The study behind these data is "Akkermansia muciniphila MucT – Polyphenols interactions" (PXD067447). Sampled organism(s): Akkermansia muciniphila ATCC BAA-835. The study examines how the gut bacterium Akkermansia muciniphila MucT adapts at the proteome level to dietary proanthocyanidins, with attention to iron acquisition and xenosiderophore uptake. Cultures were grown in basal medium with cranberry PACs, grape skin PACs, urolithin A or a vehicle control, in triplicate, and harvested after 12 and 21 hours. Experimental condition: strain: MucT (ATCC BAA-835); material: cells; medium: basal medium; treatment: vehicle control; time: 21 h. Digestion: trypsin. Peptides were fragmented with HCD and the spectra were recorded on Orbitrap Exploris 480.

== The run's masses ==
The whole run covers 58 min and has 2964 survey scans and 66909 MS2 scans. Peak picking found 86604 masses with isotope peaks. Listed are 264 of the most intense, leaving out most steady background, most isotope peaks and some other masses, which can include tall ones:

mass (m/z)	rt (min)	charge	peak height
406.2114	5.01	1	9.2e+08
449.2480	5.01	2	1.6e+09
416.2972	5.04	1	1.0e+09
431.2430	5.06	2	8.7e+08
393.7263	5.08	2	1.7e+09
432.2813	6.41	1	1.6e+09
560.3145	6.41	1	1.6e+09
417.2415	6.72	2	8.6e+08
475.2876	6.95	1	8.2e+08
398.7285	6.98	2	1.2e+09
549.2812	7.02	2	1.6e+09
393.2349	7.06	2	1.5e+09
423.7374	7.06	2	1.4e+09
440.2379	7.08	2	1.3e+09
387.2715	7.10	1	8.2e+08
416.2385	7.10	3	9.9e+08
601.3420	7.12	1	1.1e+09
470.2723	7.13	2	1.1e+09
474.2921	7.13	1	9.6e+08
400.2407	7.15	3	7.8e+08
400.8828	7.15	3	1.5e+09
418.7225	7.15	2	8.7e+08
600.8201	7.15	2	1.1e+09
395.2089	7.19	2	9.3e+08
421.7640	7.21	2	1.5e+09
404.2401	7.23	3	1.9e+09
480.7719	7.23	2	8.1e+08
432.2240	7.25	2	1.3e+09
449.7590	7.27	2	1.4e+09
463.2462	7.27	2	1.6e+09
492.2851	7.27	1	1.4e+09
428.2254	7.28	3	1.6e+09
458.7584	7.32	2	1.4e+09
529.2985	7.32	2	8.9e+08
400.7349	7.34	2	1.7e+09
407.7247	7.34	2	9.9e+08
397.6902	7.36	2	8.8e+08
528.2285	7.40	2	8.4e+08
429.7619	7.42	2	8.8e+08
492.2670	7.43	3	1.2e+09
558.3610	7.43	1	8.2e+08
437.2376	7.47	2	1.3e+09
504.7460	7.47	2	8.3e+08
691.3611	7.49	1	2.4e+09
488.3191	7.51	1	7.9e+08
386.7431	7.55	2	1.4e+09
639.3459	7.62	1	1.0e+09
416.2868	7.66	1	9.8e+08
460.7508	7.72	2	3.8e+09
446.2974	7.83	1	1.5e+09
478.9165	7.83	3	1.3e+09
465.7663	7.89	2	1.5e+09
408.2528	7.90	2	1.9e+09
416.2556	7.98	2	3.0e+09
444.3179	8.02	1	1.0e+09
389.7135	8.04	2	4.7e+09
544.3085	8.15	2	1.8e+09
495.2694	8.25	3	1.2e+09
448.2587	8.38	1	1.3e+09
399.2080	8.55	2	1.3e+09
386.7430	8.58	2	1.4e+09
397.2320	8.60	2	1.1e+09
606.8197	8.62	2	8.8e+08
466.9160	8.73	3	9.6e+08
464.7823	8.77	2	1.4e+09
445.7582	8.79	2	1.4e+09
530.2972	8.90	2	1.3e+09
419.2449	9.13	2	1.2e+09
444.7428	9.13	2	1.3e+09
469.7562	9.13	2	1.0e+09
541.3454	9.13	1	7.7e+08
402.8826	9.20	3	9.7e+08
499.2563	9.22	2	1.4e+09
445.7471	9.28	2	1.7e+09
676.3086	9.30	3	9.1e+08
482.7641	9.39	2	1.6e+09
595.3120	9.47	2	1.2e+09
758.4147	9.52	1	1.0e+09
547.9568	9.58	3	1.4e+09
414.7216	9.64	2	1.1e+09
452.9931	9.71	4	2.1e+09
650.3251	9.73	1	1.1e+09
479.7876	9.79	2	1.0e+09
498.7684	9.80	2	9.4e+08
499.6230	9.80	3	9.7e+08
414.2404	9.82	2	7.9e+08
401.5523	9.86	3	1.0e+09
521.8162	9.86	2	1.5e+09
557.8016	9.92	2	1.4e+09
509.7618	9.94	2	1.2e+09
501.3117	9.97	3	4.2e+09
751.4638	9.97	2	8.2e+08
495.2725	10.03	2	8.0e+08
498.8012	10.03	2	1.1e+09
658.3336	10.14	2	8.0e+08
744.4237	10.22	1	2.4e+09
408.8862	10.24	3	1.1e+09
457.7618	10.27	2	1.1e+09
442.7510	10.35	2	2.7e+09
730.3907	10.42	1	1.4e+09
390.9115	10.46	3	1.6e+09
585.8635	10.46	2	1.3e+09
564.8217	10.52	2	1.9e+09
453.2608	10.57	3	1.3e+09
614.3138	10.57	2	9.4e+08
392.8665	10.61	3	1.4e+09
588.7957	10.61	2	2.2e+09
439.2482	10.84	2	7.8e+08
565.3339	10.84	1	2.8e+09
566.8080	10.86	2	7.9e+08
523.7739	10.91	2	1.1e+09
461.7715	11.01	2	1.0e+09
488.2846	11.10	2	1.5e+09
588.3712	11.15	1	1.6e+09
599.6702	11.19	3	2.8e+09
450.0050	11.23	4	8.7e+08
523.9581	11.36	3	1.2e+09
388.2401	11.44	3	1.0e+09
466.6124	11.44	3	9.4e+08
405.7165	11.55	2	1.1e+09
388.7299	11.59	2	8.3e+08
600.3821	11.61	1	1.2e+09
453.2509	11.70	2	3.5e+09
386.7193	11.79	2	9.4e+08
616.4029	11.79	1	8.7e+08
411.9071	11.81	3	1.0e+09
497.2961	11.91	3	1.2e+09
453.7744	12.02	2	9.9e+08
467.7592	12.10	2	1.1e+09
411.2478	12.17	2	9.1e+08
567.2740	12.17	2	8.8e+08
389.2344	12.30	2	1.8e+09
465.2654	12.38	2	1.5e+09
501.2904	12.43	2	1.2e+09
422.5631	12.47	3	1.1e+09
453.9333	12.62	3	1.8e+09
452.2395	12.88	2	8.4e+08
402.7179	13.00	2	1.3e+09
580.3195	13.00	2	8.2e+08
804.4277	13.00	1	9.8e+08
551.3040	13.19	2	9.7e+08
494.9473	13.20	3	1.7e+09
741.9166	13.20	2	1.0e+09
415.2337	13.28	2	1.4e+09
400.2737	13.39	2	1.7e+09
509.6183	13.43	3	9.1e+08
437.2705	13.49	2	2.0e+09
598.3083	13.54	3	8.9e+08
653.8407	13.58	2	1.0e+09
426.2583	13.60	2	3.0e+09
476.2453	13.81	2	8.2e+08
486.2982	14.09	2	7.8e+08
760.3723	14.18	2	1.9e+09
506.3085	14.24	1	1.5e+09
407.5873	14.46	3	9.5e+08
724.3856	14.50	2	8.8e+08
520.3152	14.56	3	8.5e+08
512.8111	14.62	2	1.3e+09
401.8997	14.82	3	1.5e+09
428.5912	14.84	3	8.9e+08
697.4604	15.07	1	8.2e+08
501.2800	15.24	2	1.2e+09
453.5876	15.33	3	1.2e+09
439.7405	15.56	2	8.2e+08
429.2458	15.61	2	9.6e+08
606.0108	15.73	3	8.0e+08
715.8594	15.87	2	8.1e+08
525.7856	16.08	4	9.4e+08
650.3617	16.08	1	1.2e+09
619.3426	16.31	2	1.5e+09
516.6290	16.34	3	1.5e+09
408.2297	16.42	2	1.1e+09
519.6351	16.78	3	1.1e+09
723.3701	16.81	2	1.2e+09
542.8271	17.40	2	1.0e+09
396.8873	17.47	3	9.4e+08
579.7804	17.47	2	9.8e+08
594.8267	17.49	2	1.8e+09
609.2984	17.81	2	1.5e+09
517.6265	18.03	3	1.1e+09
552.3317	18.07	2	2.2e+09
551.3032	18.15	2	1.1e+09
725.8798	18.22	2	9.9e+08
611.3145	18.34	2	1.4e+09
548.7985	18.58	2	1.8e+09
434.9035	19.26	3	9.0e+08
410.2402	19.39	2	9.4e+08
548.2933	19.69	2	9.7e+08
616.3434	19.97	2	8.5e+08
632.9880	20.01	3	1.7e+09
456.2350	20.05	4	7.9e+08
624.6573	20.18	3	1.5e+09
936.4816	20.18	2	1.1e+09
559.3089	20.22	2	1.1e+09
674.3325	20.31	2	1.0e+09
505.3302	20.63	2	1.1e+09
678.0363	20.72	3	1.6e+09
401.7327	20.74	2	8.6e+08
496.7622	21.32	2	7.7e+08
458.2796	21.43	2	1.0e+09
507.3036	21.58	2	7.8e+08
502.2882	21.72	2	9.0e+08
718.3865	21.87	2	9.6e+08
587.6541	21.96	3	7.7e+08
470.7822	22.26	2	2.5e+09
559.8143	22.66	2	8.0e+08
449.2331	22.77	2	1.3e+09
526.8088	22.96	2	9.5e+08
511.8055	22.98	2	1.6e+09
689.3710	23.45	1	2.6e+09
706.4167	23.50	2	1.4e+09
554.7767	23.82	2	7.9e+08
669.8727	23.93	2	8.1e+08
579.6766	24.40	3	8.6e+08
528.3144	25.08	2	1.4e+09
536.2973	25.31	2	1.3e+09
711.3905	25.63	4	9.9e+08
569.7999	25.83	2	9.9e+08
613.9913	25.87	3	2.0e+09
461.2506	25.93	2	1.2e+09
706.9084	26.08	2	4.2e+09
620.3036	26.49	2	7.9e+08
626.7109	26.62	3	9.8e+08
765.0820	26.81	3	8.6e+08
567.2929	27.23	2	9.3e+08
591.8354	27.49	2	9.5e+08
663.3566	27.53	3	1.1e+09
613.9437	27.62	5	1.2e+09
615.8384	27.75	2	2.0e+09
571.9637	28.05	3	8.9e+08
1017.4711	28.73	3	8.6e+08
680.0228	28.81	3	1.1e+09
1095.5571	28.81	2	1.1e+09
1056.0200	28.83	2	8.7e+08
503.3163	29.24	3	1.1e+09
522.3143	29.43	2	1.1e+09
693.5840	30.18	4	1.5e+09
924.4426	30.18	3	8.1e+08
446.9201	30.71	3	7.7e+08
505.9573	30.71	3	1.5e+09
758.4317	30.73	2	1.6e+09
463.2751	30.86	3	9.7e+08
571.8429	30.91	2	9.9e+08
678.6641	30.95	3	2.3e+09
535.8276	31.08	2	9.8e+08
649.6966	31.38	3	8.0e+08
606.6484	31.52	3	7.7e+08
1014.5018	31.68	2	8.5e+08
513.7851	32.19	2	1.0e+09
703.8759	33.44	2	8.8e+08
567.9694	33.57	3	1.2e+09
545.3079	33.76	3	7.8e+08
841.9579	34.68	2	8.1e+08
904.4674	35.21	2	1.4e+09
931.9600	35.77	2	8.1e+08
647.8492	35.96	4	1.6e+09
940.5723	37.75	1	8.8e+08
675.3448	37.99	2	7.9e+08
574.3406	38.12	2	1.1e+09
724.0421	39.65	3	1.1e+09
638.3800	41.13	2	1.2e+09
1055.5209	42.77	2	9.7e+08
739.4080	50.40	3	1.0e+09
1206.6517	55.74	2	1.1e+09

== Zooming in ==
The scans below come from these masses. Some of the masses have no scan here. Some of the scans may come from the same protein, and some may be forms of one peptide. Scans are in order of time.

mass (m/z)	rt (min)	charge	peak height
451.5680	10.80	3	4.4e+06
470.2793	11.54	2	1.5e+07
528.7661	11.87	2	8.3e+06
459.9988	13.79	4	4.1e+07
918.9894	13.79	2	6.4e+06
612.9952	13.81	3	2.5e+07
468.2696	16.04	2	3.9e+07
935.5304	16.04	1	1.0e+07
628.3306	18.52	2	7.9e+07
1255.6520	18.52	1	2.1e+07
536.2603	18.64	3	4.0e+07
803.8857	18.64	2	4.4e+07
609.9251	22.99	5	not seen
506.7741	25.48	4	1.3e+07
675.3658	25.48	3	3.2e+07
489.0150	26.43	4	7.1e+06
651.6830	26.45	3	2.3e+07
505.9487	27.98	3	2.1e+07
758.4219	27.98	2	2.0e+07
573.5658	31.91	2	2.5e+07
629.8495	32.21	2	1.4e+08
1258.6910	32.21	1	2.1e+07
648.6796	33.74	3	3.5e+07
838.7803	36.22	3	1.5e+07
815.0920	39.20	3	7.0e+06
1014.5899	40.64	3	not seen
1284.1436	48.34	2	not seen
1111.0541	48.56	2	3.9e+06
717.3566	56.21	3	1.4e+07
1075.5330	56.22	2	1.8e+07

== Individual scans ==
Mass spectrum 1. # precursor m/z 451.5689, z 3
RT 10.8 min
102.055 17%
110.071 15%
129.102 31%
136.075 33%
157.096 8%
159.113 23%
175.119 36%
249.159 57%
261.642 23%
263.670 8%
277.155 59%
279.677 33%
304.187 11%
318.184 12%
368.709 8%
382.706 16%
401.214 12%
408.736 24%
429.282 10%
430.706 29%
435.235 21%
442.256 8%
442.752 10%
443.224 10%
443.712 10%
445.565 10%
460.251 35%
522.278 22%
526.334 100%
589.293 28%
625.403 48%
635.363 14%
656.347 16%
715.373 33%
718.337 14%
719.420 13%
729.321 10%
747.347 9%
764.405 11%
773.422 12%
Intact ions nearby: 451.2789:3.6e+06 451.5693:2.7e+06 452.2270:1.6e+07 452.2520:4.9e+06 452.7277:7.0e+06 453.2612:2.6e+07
Peptide: HRVELEEGVER - confident
Interpreted peaks: 175.12 y1 +R, 460.25 y4 +GVE, 589.29 y5 +E, 718.34 y6 +E, 522.28 b4, 261.64 b4^2, 635.36 b5 +L, 318.18 b5^2, 764.41 b6 +E, 382.71 b6^2, 443.22 y4-NH3, 445.57 p-H2O^3, 102.06 imm. E, 110.07 imm. H

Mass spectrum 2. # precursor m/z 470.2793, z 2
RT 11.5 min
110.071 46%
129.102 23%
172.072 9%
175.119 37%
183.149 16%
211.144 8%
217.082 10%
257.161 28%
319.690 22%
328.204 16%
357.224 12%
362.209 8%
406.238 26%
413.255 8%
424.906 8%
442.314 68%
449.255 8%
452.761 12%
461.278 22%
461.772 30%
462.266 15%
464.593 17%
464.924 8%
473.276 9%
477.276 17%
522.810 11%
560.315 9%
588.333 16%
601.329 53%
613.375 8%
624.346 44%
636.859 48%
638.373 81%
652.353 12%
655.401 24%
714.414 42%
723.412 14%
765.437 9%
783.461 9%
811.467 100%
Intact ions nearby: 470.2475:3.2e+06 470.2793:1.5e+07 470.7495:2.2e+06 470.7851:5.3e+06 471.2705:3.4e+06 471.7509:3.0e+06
Peptide: GGGLPNRLR - leaning
Interpreted peaks: 175.12 y1 +R, 655.40 y5, 328.20 y5^2, 413.26 y7^2 +GL, 172.07 b3 +GGG, 652.35 b7, 765.44 b8 +L, 638.37 y5-NH3, 319.69 y5-NH3^2

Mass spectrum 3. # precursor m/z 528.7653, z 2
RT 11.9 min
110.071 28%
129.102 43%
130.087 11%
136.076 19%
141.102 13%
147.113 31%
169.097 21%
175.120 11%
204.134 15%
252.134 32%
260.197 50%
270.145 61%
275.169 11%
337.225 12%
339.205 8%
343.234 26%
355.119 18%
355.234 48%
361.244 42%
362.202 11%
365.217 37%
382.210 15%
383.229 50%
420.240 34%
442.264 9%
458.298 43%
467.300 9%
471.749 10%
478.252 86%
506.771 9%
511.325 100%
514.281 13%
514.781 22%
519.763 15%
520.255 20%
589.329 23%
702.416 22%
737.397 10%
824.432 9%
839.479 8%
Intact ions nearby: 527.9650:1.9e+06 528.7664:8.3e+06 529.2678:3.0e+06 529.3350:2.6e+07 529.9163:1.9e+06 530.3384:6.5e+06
Peptide: NCHINIGTGK - confident
Interpreted peaks: 147.11 y1 +K, 204.13 y2 +G, 362.20 y4 +GT, 589.33 y6 +NI, 702.42 y7 +I, 839.48 y8 +H, 420.24 y8^2, 471.75 y9^2 +C, 355.12 b3 +NCH, 129.10 y1-H2O, 130.09 y1-NH3, 519.76 p-H2O^2, 520.26 p-NH3^2, 110.07 imm. H

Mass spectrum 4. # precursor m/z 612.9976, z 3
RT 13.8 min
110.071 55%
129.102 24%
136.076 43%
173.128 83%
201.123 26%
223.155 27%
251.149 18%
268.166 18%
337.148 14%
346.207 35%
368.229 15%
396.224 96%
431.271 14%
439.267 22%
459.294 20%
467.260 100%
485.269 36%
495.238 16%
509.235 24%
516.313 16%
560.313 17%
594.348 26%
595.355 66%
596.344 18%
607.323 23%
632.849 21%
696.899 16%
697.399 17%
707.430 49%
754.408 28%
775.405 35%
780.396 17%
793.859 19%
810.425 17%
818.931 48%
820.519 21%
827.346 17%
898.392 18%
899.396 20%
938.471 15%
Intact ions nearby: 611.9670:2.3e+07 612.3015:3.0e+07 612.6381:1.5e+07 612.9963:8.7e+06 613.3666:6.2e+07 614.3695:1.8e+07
Peptide: SLEDKGYSHLIGRPHK - fairly confident
Interpreted peaks: 594.35 y5, 707.43 y6 +I, 820.52 y7 +L, 632.85 y11^2, 696.90 y12^2 +K, 754.41 y13^2 +D, 818.93 y14^2 +E, 201.12 b2 +SL, 509.24 b9^2, 129.10 y1-H2O, 810.43 y14-NH3^2, 173.13 a2, 607.32 p-NH3^3, 110.07 imm. H, 136.08 imm. Y, 697.40 y12^2 iso1
Probably co-isolated: HIMAMGGEAYSQEGAKR [z=3] - 251.15 b2, 431.27 y4, 560.31 y5, 775.41 y7, 898.39 b9, 938.47 y8

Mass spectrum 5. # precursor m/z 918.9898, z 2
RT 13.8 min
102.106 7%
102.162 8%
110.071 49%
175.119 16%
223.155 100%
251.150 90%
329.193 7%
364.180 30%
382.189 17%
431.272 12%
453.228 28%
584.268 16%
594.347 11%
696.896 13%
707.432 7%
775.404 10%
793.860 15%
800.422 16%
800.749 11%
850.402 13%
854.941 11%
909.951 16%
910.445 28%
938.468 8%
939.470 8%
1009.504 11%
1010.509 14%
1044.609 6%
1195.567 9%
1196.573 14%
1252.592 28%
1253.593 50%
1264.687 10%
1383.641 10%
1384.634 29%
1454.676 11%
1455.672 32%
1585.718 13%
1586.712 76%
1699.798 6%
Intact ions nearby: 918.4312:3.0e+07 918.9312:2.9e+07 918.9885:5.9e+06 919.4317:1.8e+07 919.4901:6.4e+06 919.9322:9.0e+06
The same neutral mass as scan 4, in a different charge state and at about the same time. The peaks in common include scan 4's y5, y6 and y12^2.
Peptide: SLEDKGYSHLIGRPHK - fairly confident
Interpreted peaks: 594.35 y5, 707.43 y6 +I, 1044.61 y9 +SHL, 1264.69 y11 +GY, 696.90 y12^2 +K, 110.07 imm. H
Probably co-isolated: HIMAMGGEAYSQEGAKR [z=2] - 175.12 y1, 251.15 b2, 382.19 b3, 431.27 y4, 453.23 b4, 584.27 b5, 775.40 y7, 938.47 y8, 1009.50 y9, 1195.57 y11, 1252.59 y12, 1454.68 y14, 1585.72 y15

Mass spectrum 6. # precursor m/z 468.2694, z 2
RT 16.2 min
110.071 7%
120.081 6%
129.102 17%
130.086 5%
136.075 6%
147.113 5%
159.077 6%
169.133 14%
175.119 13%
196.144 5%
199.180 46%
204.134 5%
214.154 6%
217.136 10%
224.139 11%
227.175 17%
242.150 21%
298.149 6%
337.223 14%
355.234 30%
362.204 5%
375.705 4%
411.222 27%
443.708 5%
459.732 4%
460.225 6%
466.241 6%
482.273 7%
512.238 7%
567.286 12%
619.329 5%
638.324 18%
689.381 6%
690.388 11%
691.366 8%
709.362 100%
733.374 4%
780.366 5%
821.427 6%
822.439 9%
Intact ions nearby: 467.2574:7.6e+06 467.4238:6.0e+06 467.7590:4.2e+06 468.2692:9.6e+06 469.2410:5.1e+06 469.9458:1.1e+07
Peptide: LIAATAGYR - confident
Interpreted peaks: 175.12 y1 +R, 466.24 y4 +AGY, 567.29 y5 +T, 638.32 y6 +A, 709.36 y7 +A, 822.44 y8 +I, 227.18 b2 +LI, 199.18 a2, 136.08 imm. Y

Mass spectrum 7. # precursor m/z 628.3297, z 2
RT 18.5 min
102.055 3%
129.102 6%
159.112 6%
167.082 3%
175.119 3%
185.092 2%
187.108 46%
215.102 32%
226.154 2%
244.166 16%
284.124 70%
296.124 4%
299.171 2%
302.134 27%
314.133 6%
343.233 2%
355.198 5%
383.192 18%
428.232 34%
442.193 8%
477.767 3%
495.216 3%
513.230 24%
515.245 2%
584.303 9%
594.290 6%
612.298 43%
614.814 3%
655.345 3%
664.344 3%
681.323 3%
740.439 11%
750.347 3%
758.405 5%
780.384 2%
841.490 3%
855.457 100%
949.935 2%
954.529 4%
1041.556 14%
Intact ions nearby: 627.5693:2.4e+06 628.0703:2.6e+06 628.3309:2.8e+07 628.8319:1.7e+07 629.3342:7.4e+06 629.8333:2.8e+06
Peptide: DVSVPSEQAVPK - confident
Interpreted peaks: 244.17 y2 +PK, 343.23 y3 +V, 758.41 y7, 855.46 y8 +P, 428.23 y8^2, 954.53 y9 +V, 477.77 y9^2, 1041.56 y10 +S, 215.10 b2 +DV, 302.13 b3 +S, 129.10 y1-H2O, 226.15 y2-H2O, 284.12 b3-H2O, 383.19 b4-H2O, 187.11 a2, 167.08 int(PS-H2O), 185.09 int(PS), 296.12 int(PSE-H2O), 299.17 int(QAV), 314.13 int(PSE), 442.19 int(PSEQ), 513.23 int(PSEQA), 612.30 int(PSEQAV), 102.06 imm. E

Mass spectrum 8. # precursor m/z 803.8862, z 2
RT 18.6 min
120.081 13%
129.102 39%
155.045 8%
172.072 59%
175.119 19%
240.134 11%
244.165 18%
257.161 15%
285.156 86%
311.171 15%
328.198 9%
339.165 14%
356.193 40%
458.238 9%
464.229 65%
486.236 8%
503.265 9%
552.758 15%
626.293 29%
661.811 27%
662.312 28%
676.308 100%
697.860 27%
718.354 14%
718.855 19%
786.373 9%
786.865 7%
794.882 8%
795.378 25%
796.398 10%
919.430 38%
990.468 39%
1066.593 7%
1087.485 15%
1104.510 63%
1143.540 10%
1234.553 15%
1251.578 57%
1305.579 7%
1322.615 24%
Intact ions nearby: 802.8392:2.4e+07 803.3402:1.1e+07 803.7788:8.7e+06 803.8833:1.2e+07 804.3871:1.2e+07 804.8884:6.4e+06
Peptide: GNLAFNADKPDGTMR - confident
Interpreted peaks: 175.12 y1 +R, 464.23 y4 +GTM, 676.31 y6 +PD, 919.43 y8 +DK, 990.47 y9 +A, 1104.51 y10 +N, 552.76 y10^2, 1251.58 y11 +F, 626.29 y11^2, 1322.62 y12 +A, 661.81 y12^2, 718.35 y13^2 +L, 172.07 b2 +GN, 285.16 b3 +L, 356.19 b4 +A, 503.27 b5 +F, 1143.54 b11, 1087.49 y10-NH3, 1234.55 y11-NH3, 1305.58 y12-NH3, 155.05 b2-NH3, 339.17 b4-NH3, 486.24 b5-NH3, 257.16 a3, 328.20 a4, 794.88 p-H2O^2, 795.38 p-NH3^2, 120.08 imm. F, 662.31 y12^2 iso1, 718.86 y13^2 iso1

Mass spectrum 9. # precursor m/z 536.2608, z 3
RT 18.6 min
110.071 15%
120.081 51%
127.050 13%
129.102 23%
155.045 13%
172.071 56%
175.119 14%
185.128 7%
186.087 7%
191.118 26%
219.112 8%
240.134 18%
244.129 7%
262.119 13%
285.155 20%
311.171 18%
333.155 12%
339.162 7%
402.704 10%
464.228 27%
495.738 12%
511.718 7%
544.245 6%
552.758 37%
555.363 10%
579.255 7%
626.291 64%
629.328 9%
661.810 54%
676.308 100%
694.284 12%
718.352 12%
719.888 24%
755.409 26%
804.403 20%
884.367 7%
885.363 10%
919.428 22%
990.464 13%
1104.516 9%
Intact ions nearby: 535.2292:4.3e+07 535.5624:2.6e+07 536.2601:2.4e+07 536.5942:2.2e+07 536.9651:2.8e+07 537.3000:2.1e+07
The same neutral mass as scan 8, in a different charge state and at about the same time. Shared peaks include that scan's y6, y8, y9, y10, y10^2, y11^2, y12^2 and y13^2.
Peptide: GNLAFNADKPDGTMR - confident
Interpreted peaks: 175.12 y1 +R, 464.23 y4 +GTM, 579.26 y5 +D, 676.31 y6 +P, 804.40 y7 +K, 402.70 y7^2, 919.43 y8 +D, 990.46 y9 +A, 495.74 y9^2, 1104.52 y10 +N, 552.76 y10^2, 626.29 y11^2 +F, 661.81 y12^2 +A, 718.35 y13^2 +L, 172.07 b2 +GN, 285.16 b3 +L, 544.25 y10-NH3^2, 155.05 b2-NH3, 339.16 b4-NH3, 185.13 int(LA), 186.09 int(NA), 191.12 int(AF-CO), 219.11 int(AF), 244.13 int(DK), 262.12 int(FN), 333.16 int(AFN), 120.08 imm. F

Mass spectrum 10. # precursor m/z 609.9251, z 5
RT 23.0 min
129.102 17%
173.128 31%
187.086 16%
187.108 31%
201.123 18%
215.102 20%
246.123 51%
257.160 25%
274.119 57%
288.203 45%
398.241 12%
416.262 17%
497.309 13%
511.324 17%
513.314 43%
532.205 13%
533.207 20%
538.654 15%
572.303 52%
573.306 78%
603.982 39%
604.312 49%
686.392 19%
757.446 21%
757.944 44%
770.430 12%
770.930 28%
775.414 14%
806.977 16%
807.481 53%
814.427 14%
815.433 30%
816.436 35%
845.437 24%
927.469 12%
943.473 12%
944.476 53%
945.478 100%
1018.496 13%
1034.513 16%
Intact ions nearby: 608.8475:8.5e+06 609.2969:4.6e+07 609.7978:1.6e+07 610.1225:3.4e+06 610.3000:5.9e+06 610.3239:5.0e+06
Peptide: SLEDKGYSHLIGRPHKELDLEDPAAVR - tentative
Interpreted peaks: 416.26 y4, 513.31 y5 +P, 257.16 y5^2, 201.12 b2 +SL, 173.13 a2
Probably co-isolated: SWEEIPEQAK [z=2] - 274.12 b2, 532.21 b4, 572.30 y5, 814.43 y7, 943.47 y8

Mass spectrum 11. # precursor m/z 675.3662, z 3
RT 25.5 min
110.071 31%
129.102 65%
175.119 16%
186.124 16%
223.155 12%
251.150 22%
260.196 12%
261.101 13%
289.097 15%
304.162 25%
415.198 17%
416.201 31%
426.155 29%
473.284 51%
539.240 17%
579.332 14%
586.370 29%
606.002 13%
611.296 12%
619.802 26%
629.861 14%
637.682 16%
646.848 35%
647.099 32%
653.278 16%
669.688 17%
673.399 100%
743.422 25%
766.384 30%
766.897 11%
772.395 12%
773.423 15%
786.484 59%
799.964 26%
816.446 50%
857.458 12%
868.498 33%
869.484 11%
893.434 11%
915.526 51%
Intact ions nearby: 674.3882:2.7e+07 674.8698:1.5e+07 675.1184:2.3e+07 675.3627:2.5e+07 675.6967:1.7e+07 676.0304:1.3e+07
Peptide: NC[Propionamide]HINIGTGKEISIGGLAR - leaning
Interpreted peaks: 175.12 y1 +R, 473.28 y5, 586.37 y6 +I, 673.40 y7 +S, 786.48 y8 +I, 915.53 y9 +E, 629.86 y13^2, 743.42 y15^2 +NI, 799.96 y16^2 +I, 868.50 y17^2 +H, 579.33 y17^3, 289.10 b2 +NC[Propionamide], 426.16 b3 +H, 539.24 b4 +I, 653.28 b5 +N, 619.80 b11^2, 261.10 a2, 669.69 p-NH3^3, 186.12 int(GK), 223.16 int(HI-CO), 251.15 int(HI), 110.07 imm. H

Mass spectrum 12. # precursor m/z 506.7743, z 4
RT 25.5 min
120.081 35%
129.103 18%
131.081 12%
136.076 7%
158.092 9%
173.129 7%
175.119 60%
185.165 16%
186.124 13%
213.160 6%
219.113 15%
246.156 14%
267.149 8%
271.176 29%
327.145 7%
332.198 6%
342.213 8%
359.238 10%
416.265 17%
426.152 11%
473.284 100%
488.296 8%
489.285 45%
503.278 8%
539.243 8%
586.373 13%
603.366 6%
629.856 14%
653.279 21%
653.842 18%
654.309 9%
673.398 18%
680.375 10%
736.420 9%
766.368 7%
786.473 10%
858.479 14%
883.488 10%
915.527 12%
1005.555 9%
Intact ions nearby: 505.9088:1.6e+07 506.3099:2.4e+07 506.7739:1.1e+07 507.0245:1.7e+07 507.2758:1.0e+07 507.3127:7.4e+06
Peptide: NC[Propionamide]HINIGTGKEISIGGLAR - leaning
Interpreted peaks: 175.12 y1 +R, 246.16 y2 +A, 359.24 y3 +L, 416.27 y4 +G, 473.28 y5 +G, 586.37 y6 +I, 673.40 y7 +S, 786.47 y8 +I, 915.53 y9 +E, 629.86 y13^2, 426.15 b3 +NC[Propionamide]H, 539.24 b4 +I, 653.28 b5 +N, 327.15 b5^2, 766.37 b6 +I, 158.09 y1-NH3, 342.21 y3-NH3, 186.12 int(GK)

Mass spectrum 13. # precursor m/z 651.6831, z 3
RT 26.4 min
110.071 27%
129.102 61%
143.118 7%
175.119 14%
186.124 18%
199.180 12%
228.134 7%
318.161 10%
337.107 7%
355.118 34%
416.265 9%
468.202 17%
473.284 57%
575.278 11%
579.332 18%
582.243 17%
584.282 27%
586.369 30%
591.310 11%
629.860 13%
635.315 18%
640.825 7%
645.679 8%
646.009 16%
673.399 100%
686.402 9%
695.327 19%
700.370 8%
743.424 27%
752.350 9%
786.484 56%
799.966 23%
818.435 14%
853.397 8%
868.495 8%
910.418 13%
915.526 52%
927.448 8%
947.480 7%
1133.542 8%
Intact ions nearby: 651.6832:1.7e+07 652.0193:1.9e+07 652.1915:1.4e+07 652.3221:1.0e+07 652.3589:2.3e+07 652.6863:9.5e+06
Peptide: NCHINIGTGKEISIGGLAR - confident
Interpreted peaks: 175.12 y1 +R, 416.27 y4 +GLA, 473.28 y5 +G, 586.37 y6 +I, 673.40 y7 +S, 786.48 y8 +I, 915.53 y9 +E, 629.86 y13^2, 686.40 y14^2 +I, 743.42 y15^2 +N, 799.97 y16^2 +I, 868.50 y17^2 +H, 579.33 y17^3, 355.12 b3 +NCH, 468.20 b4 +I, 582.24 b5 +N, 695.33 b6 +I, 752.35 b7 +G, 853.40 b8 +T, 910.42 b9 +G, 584.28 b11^2 +KE, 640.83 b12^2 +I, 337.11 b3-H2O, 575.28 b11-H2O^2, 645.68 p-H2O^3, 646.01 p-NH3^3, 186.12 int(GK), 228.13 int(IN), 110.07 imm. H
Probably co-isolated: GLDAENLVESTR [z=2] - 591.31 y5, 818.44 y7, 947.48 y8, 1133.54 y10

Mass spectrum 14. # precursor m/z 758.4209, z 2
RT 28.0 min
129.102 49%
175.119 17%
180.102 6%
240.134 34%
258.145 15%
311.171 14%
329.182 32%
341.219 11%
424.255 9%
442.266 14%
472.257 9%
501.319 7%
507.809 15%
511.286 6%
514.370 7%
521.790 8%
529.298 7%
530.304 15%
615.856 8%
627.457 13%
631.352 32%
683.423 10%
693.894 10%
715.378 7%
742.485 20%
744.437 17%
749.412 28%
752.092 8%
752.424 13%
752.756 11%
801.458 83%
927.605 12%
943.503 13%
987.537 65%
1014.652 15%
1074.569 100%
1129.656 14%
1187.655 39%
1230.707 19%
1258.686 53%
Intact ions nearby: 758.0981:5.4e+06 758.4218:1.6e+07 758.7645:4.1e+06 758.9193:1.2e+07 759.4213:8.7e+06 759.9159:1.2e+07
Peptide: EKALSWGITGANLR - confident
Interpreted peaks: 175.12 y1 +R, 530.30 y5, 631.35 y6 +T, 744.44 y7 +I, 801.46 y8 +G, 987.54 y9 +W, 1074.57 y10 +S, 1187.66 y11 +L, 1258.69 y12 +A, 693.89 y13^2 +K, 258.15 b2 +EK, 329.18 b3 +A, 442.27 b4 +L, 529.30 b5 +S, 715.38 b6 +W, 240.13 b2-H2O, 311.17 b3-H2O, 424.26 b4-H2O, 511.29 b5-H2O, 749.41 p-H2O^2

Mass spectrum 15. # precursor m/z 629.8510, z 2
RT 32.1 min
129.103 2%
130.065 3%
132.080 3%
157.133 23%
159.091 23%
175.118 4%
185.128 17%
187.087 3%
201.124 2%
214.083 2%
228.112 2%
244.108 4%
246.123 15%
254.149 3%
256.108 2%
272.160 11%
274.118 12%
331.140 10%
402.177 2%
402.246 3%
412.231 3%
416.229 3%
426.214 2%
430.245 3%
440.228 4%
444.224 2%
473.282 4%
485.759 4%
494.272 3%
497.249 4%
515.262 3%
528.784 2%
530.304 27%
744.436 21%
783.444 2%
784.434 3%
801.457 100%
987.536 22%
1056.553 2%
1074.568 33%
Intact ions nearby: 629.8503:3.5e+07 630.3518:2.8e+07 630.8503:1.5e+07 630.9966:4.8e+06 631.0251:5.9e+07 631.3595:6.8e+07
Compared with scan 14, the neutral mass is about 257.14 Da lighter. The peaks in common include that scan's y1, y5, y7, y8, y9 and y10. Moved by the same mass: scan 14's b4 to 185.13 (b2 here), b5 to 272.16 (b3 here).
Peptide: ALSWGITGANLR - confident
Interpreted peaks: 175.12 y1 +R, 402.25 y3 +NL, 473.28 y4 +A, 530.30 y5 +G, 744.44 y7 +IT, 801.46 y8 +G, 987.54 y9 +W, 494.27 y9^2, 1074.57 y10 +S, 185.13 b2 +AL, 272.16 b3 +S, 515.26 b5 +WG, 783.44 y8-H2O, 784.43 y8-NH3, 485.76 y9-NH3^2, 1056.55 y10-H2O, 528.78 y10-H2O^2, 254.15 b3-H2O, 440.23 b4-H2O, 497.25 b5-H2O, 157.13 a2, 201.12 int(LS), 244.11 int(WG), 246.12 int(SW-CO), 256.11 int(SW-H2O), 274.12 int(SW), 331.14 int(SWG), 444.22 int(LSWG), 159.09 imm. W

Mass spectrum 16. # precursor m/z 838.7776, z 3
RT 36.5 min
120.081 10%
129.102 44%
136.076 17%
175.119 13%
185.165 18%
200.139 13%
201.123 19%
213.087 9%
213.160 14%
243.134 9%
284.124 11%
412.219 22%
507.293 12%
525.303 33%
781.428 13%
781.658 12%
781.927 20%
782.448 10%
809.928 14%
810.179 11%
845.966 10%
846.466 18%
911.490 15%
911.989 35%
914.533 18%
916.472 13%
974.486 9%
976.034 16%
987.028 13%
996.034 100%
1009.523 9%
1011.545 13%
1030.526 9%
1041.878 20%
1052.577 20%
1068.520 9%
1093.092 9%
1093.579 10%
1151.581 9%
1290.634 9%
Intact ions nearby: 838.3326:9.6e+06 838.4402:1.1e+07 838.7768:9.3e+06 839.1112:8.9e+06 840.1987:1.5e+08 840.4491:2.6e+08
Peptide: LVLELDGEEIISC[Propionamide]DPVVGHLHR - tentative
Interpreted peaks: 175.12 y1 +R, 914.53 y8, 1290.63 y11 +SC[Propionamide]D, 916.47 y16^2, 1030.53 y18^2 +LD, 1151.58 y20^2 +LE, 213.16 b2 +LV, 1011.55 y9-H2O, 1093.58 b10-H2O, 185.17 a2

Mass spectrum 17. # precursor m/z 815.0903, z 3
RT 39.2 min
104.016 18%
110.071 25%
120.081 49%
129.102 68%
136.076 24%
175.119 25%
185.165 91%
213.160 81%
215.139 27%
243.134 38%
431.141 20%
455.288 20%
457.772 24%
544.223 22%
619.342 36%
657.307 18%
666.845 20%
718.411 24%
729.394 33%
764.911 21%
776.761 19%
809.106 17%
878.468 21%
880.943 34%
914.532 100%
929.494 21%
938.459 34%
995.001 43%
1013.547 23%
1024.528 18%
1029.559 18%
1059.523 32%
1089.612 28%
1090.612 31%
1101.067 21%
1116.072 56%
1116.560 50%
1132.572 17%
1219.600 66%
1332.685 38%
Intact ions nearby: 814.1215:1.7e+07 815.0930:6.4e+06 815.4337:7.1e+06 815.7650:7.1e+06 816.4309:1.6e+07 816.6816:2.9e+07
Peptide: LVLELDGEEIISCDPVVGHLHR - confident
Interpreted peaks: 175.12 y1 +R, 619.34 y5, 718.41 y6 +V, 914.53 y8 +PV, 457.77 y8^2, 1029.56 y9 +D, 1132.57 y10 +C, 1219.60 y11 +S, 1332.69 y12 +I, 666.85 y12^2, 880.94 y16^2, 938.46 y17^2 +D, 995.00 y18^2 +L, 1059.52 y19^2 +E, 1116.07 y20^2 +L, 213.16 b2 +LV, 455.29 b4 +LE, 185.17 a2, 215.14 int(LE-CO), 243.13 int(LE), 431.14 int(DGEE), 110.07 imm. H

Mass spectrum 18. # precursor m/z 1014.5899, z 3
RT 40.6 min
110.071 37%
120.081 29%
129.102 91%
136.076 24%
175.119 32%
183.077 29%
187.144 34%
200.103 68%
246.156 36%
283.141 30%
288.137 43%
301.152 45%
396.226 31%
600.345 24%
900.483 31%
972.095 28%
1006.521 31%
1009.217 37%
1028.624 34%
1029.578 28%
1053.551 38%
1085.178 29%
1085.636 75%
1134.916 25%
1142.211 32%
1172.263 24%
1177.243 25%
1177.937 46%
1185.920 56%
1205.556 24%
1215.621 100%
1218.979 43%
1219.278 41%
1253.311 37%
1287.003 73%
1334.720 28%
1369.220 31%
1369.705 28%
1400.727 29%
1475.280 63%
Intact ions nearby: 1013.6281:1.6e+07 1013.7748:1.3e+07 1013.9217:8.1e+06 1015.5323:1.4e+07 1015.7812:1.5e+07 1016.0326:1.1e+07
Peptide: TLDETEALLLKNKIFIDRLQGVGVISR - tentative
Interpreted peaks: 175.12 y1 +R, 600.35 y11^2, 972.10 y17^2, 1028.62 y18^2 +L, 1085.18 y19^2 +L, 1177.24 y21^2 +AL, 187.14 a2, 120.08 imm. F

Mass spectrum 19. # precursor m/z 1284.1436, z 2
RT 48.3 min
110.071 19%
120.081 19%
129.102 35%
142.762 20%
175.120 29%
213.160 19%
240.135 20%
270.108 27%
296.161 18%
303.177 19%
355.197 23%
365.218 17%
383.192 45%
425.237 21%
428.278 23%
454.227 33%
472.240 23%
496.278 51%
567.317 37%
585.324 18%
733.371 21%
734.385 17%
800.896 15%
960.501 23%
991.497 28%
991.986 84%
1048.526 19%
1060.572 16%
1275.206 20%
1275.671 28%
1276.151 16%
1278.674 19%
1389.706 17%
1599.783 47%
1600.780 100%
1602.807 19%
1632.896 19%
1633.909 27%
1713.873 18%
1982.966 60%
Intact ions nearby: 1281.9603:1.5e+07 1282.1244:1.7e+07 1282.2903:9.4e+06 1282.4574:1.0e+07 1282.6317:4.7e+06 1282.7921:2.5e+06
Peptide: ELAASLPGDIPN[Deamidated]EEAVNIANELMR - tentative; alternatively ELAASLPGDIPNEEAVN[Deamidated]IANELMR - doubtful
Interpreted peaks for the leading candidate: 175.12 y1 +R, 733.37 y6, 960.50 y8 +NI, 1600.78 y14, 800.90 y14^2, 1713.87 y15 +I, 1982.97 y18 +PGD, 991.99 y18^2, 1048.53 y19^2 +L, 472.24 b5, 585.32 b6 +L, 296.16 b3-H2O, 454.23 b5-H2O, 567.32 b6-H2O, 270.11 int(PGD)

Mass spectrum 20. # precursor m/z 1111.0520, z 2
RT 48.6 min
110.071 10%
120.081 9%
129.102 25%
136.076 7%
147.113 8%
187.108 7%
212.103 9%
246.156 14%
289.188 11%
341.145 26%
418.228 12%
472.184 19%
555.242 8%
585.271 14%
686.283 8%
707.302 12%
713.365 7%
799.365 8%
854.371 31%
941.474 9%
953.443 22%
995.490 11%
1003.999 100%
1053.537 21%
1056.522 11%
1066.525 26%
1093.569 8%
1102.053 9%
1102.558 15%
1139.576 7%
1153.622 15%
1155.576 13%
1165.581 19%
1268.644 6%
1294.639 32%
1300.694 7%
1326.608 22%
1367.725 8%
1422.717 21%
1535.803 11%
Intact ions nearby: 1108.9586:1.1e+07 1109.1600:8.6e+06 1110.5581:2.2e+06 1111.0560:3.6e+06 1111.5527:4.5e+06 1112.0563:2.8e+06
Peptide: DVPNEMLKEVLVFC[Propionamide]DEAAK - leaning
Interpreted peaks: 147.11 y1 +K, 289.19 y3 +AA, 418.23 y4 +E, 707.30 y6 +C[Propionamide]D, 854.37 y7 +F, 953.44 y8 +V, 1066.53 y9 +L, 1165.58 y10 +V, 1294.64 y11 +E, 1422.72 y12 +K, 1535.80 y13 +L, 1004.00 y17^2, 1053.54 y18^2 +V, 555.24 b5, 686.28 b6 +M, 799.37 b7 +L, 1155.58 b10 +KEV, 1268.64 b11 +L, 1367.73 b12 +V, 129.10 y1-H2O, 995.49 y17-NH3^2, 187.11 a2, 1102.05 p-H2O^2, 212.10 int(PN), 341.15 int(PNE), 472.18 int(PNEM), 585.27 int(PNEML), 713.37 int(PNEMLK), 120.08 imm. F, 1102.56 p-H2O^2 iso1

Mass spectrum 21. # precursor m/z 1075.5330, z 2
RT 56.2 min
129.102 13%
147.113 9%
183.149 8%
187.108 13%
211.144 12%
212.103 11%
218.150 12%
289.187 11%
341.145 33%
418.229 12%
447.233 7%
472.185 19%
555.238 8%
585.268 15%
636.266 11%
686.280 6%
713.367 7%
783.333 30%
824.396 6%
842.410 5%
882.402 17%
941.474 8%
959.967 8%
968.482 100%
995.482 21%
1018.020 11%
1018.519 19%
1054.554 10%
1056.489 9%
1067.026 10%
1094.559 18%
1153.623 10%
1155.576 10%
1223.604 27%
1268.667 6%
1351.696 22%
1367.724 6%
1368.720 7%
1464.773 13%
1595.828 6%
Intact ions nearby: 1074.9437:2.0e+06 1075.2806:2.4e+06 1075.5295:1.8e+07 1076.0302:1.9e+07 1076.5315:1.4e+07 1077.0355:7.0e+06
Peptide: DVPNEMLKEVLVFCDEAAK - confident
Interpreted peaks: 147.11 y1 +K, 218.15 y2 +A, 289.19 y3 +A, 418.23 y4 +E, 636.27 y6 +CD, 783.33 y7 +F, 882.40 y8 +V, 995.48 y9 +L, 1094.56 y10 +V, 1223.60 y11 +E, 1351.70 y12 +K, 1464.77 y13 +L, 1595.83 y14 +M, 968.48 y17^2 +PNE, 1018.02 y18^2 +V, 555.24 b5, 686.28 b6 +M, 1056.49 b9 +LKE, 1155.58 b10 +V, 1268.67 b11 +L, 1367.72 b12 +V, 129.10 y1-H2O, 959.97 y17-NH3^2, 187.11 a2, 1067.03 p-NH3^2, 212.10 int(PN), 341.15 int(PNE), 472.19 int(PNEM), 585.27 int(PNEML), 713.37 int(PNEMLK), 1018.52 y18^2 iso1, 1368.72 b12 iso1

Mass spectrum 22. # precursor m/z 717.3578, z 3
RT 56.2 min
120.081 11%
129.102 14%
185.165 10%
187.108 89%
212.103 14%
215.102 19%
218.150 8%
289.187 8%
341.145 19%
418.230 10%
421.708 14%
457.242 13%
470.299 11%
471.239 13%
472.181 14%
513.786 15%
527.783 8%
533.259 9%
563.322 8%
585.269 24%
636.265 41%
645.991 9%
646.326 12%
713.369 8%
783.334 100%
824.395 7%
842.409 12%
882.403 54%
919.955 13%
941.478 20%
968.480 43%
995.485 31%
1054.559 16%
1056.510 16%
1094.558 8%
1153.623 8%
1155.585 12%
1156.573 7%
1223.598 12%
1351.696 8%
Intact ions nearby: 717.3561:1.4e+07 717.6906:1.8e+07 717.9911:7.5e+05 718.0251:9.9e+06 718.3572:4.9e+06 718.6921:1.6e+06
Same neutral mass as scan 21, in a different charge state and at about the same time. Recurring here: scan 21's y6, y7, y8, y9, y10, y11, y12 and y17^2.
Peptide: DVPNEMLKEVLVFCDEAAK - confident
Interpreted peaks: 218.15 y2 +AK, 289.19 y3 +A, 418.23 y4 +E, 533.26 y5 +D, 636.27 y6 +C, 783.33 y7 +F, 882.40 y8 +V, 995.49 y9 +L, 1094.56 y10 +V, 1223.60 y11 +E, 1351.70 y12 +K, 919.96 y16^2, 968.48 y17^2 +P, 645.99 y17^3, 215.10 b2 +DV, 1056.51 b9, 129.10 y1-H2O, 187.11 a2, 212.10 int(PN), 341.15 int(PNE), 470.30 int(LKEV), 585.27 int(PNEML), 713.37 int(PNEMLK), 120.08 imm. F, 646.33 y17^3 iso1

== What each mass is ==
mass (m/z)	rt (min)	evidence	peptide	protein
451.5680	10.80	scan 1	HRVELEEGVER	fcl
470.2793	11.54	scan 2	GGGLPNRLR (uncertain)	nuoD, if the peptide is right
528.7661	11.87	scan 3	NCHINIGTGK	fcl
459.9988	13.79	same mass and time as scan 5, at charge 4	SLEDKGYSHLIGRPHK	fcl
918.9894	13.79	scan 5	SLEDKGYSHLIGRPHK	fcl
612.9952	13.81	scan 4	SLEDKGYSHLIGRPHK	fcl
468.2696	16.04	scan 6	LIAATAGYR	fcl
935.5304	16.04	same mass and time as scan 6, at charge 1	LIAATAGYR	fcl
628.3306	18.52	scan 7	DVSVPSEQAVPK	Lipoprotein (B2URF7)
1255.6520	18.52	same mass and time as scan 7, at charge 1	DVSVPSEQAVPK	Lipoprotein (B2URF7)
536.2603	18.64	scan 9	GNLAFNADKPDGTMR	fcl
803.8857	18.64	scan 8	GNLAFNADKPDGTMR	fcl
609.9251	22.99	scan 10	SLEDKGYSHLIGRPHKELDLEDPAAVR (uncertain)	fcl, if the peptide is right
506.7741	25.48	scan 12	NC[Propionamide]HINIGTGKEISIGGLAR (uncertain)	fcl, if the peptide is right
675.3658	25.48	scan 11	NC[Propionamide]HINIGTGKEISIGGLAR (uncertain)	fcl, if the peptide is right
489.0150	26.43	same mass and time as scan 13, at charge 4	NCHINIGTGKEISIGGLAR	fcl
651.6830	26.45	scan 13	NCHINIGTGKEISIGGLAR	fcl
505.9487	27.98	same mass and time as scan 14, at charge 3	EKALSWGITGANLR	nuoD
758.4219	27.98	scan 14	EKALSWGITGANLR	nuoD
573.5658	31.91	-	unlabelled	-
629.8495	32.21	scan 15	ALSWGITGANLR	nuoD
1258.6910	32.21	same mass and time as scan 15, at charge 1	ALSWGITGANLR	nuoD
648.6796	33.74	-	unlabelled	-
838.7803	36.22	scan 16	LVLELDGEEIISC[Propionamide]DPVVGHLHR (only a guess)	nuoD, if the peptide is right
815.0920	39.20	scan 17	LVLELDGEEIISCDPVVGHLHR	nuoD
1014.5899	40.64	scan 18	TLDETEALLLKNKIFIDRLQGVGVISR (uncertain)	nuoD, if the peptide is right
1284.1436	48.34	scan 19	ELAASLPGDIPN[Deamidated]EEAVNIANELMR (uncertain)	Lipoprotein (B2URF7), if the peptide is right
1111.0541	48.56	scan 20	DVPNEMLKEVLVFC[Propionamide]DEAAK (uncertain)	nuoD, if the peptide is right
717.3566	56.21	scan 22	DVPNEMLKEVLVFCDEAAK	nuoD
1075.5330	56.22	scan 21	DVPNEMLKEVLVFCDEAAK	nuoD

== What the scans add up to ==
- Scans 1, 3, 4, 5, 6, 8, 9 and 13: 6 peptides of GDP-L-fucose synthase (fcl, B2URI8). These scans cover residues 23-38, 281-323 and 338-348 of its 362 residues. Scans 10, 11 and 12 may belong here too.
- Scans 14, 15, 17, 21 and 22: 4 peptides of NADH-quinone oxidoreductase subunit D (nuoD, B2ULZ0). These scans cover residues 48-69, 186-204 and 232-245 of its 414 residues. Scans 2, 16, 18 and 20 may belong here too.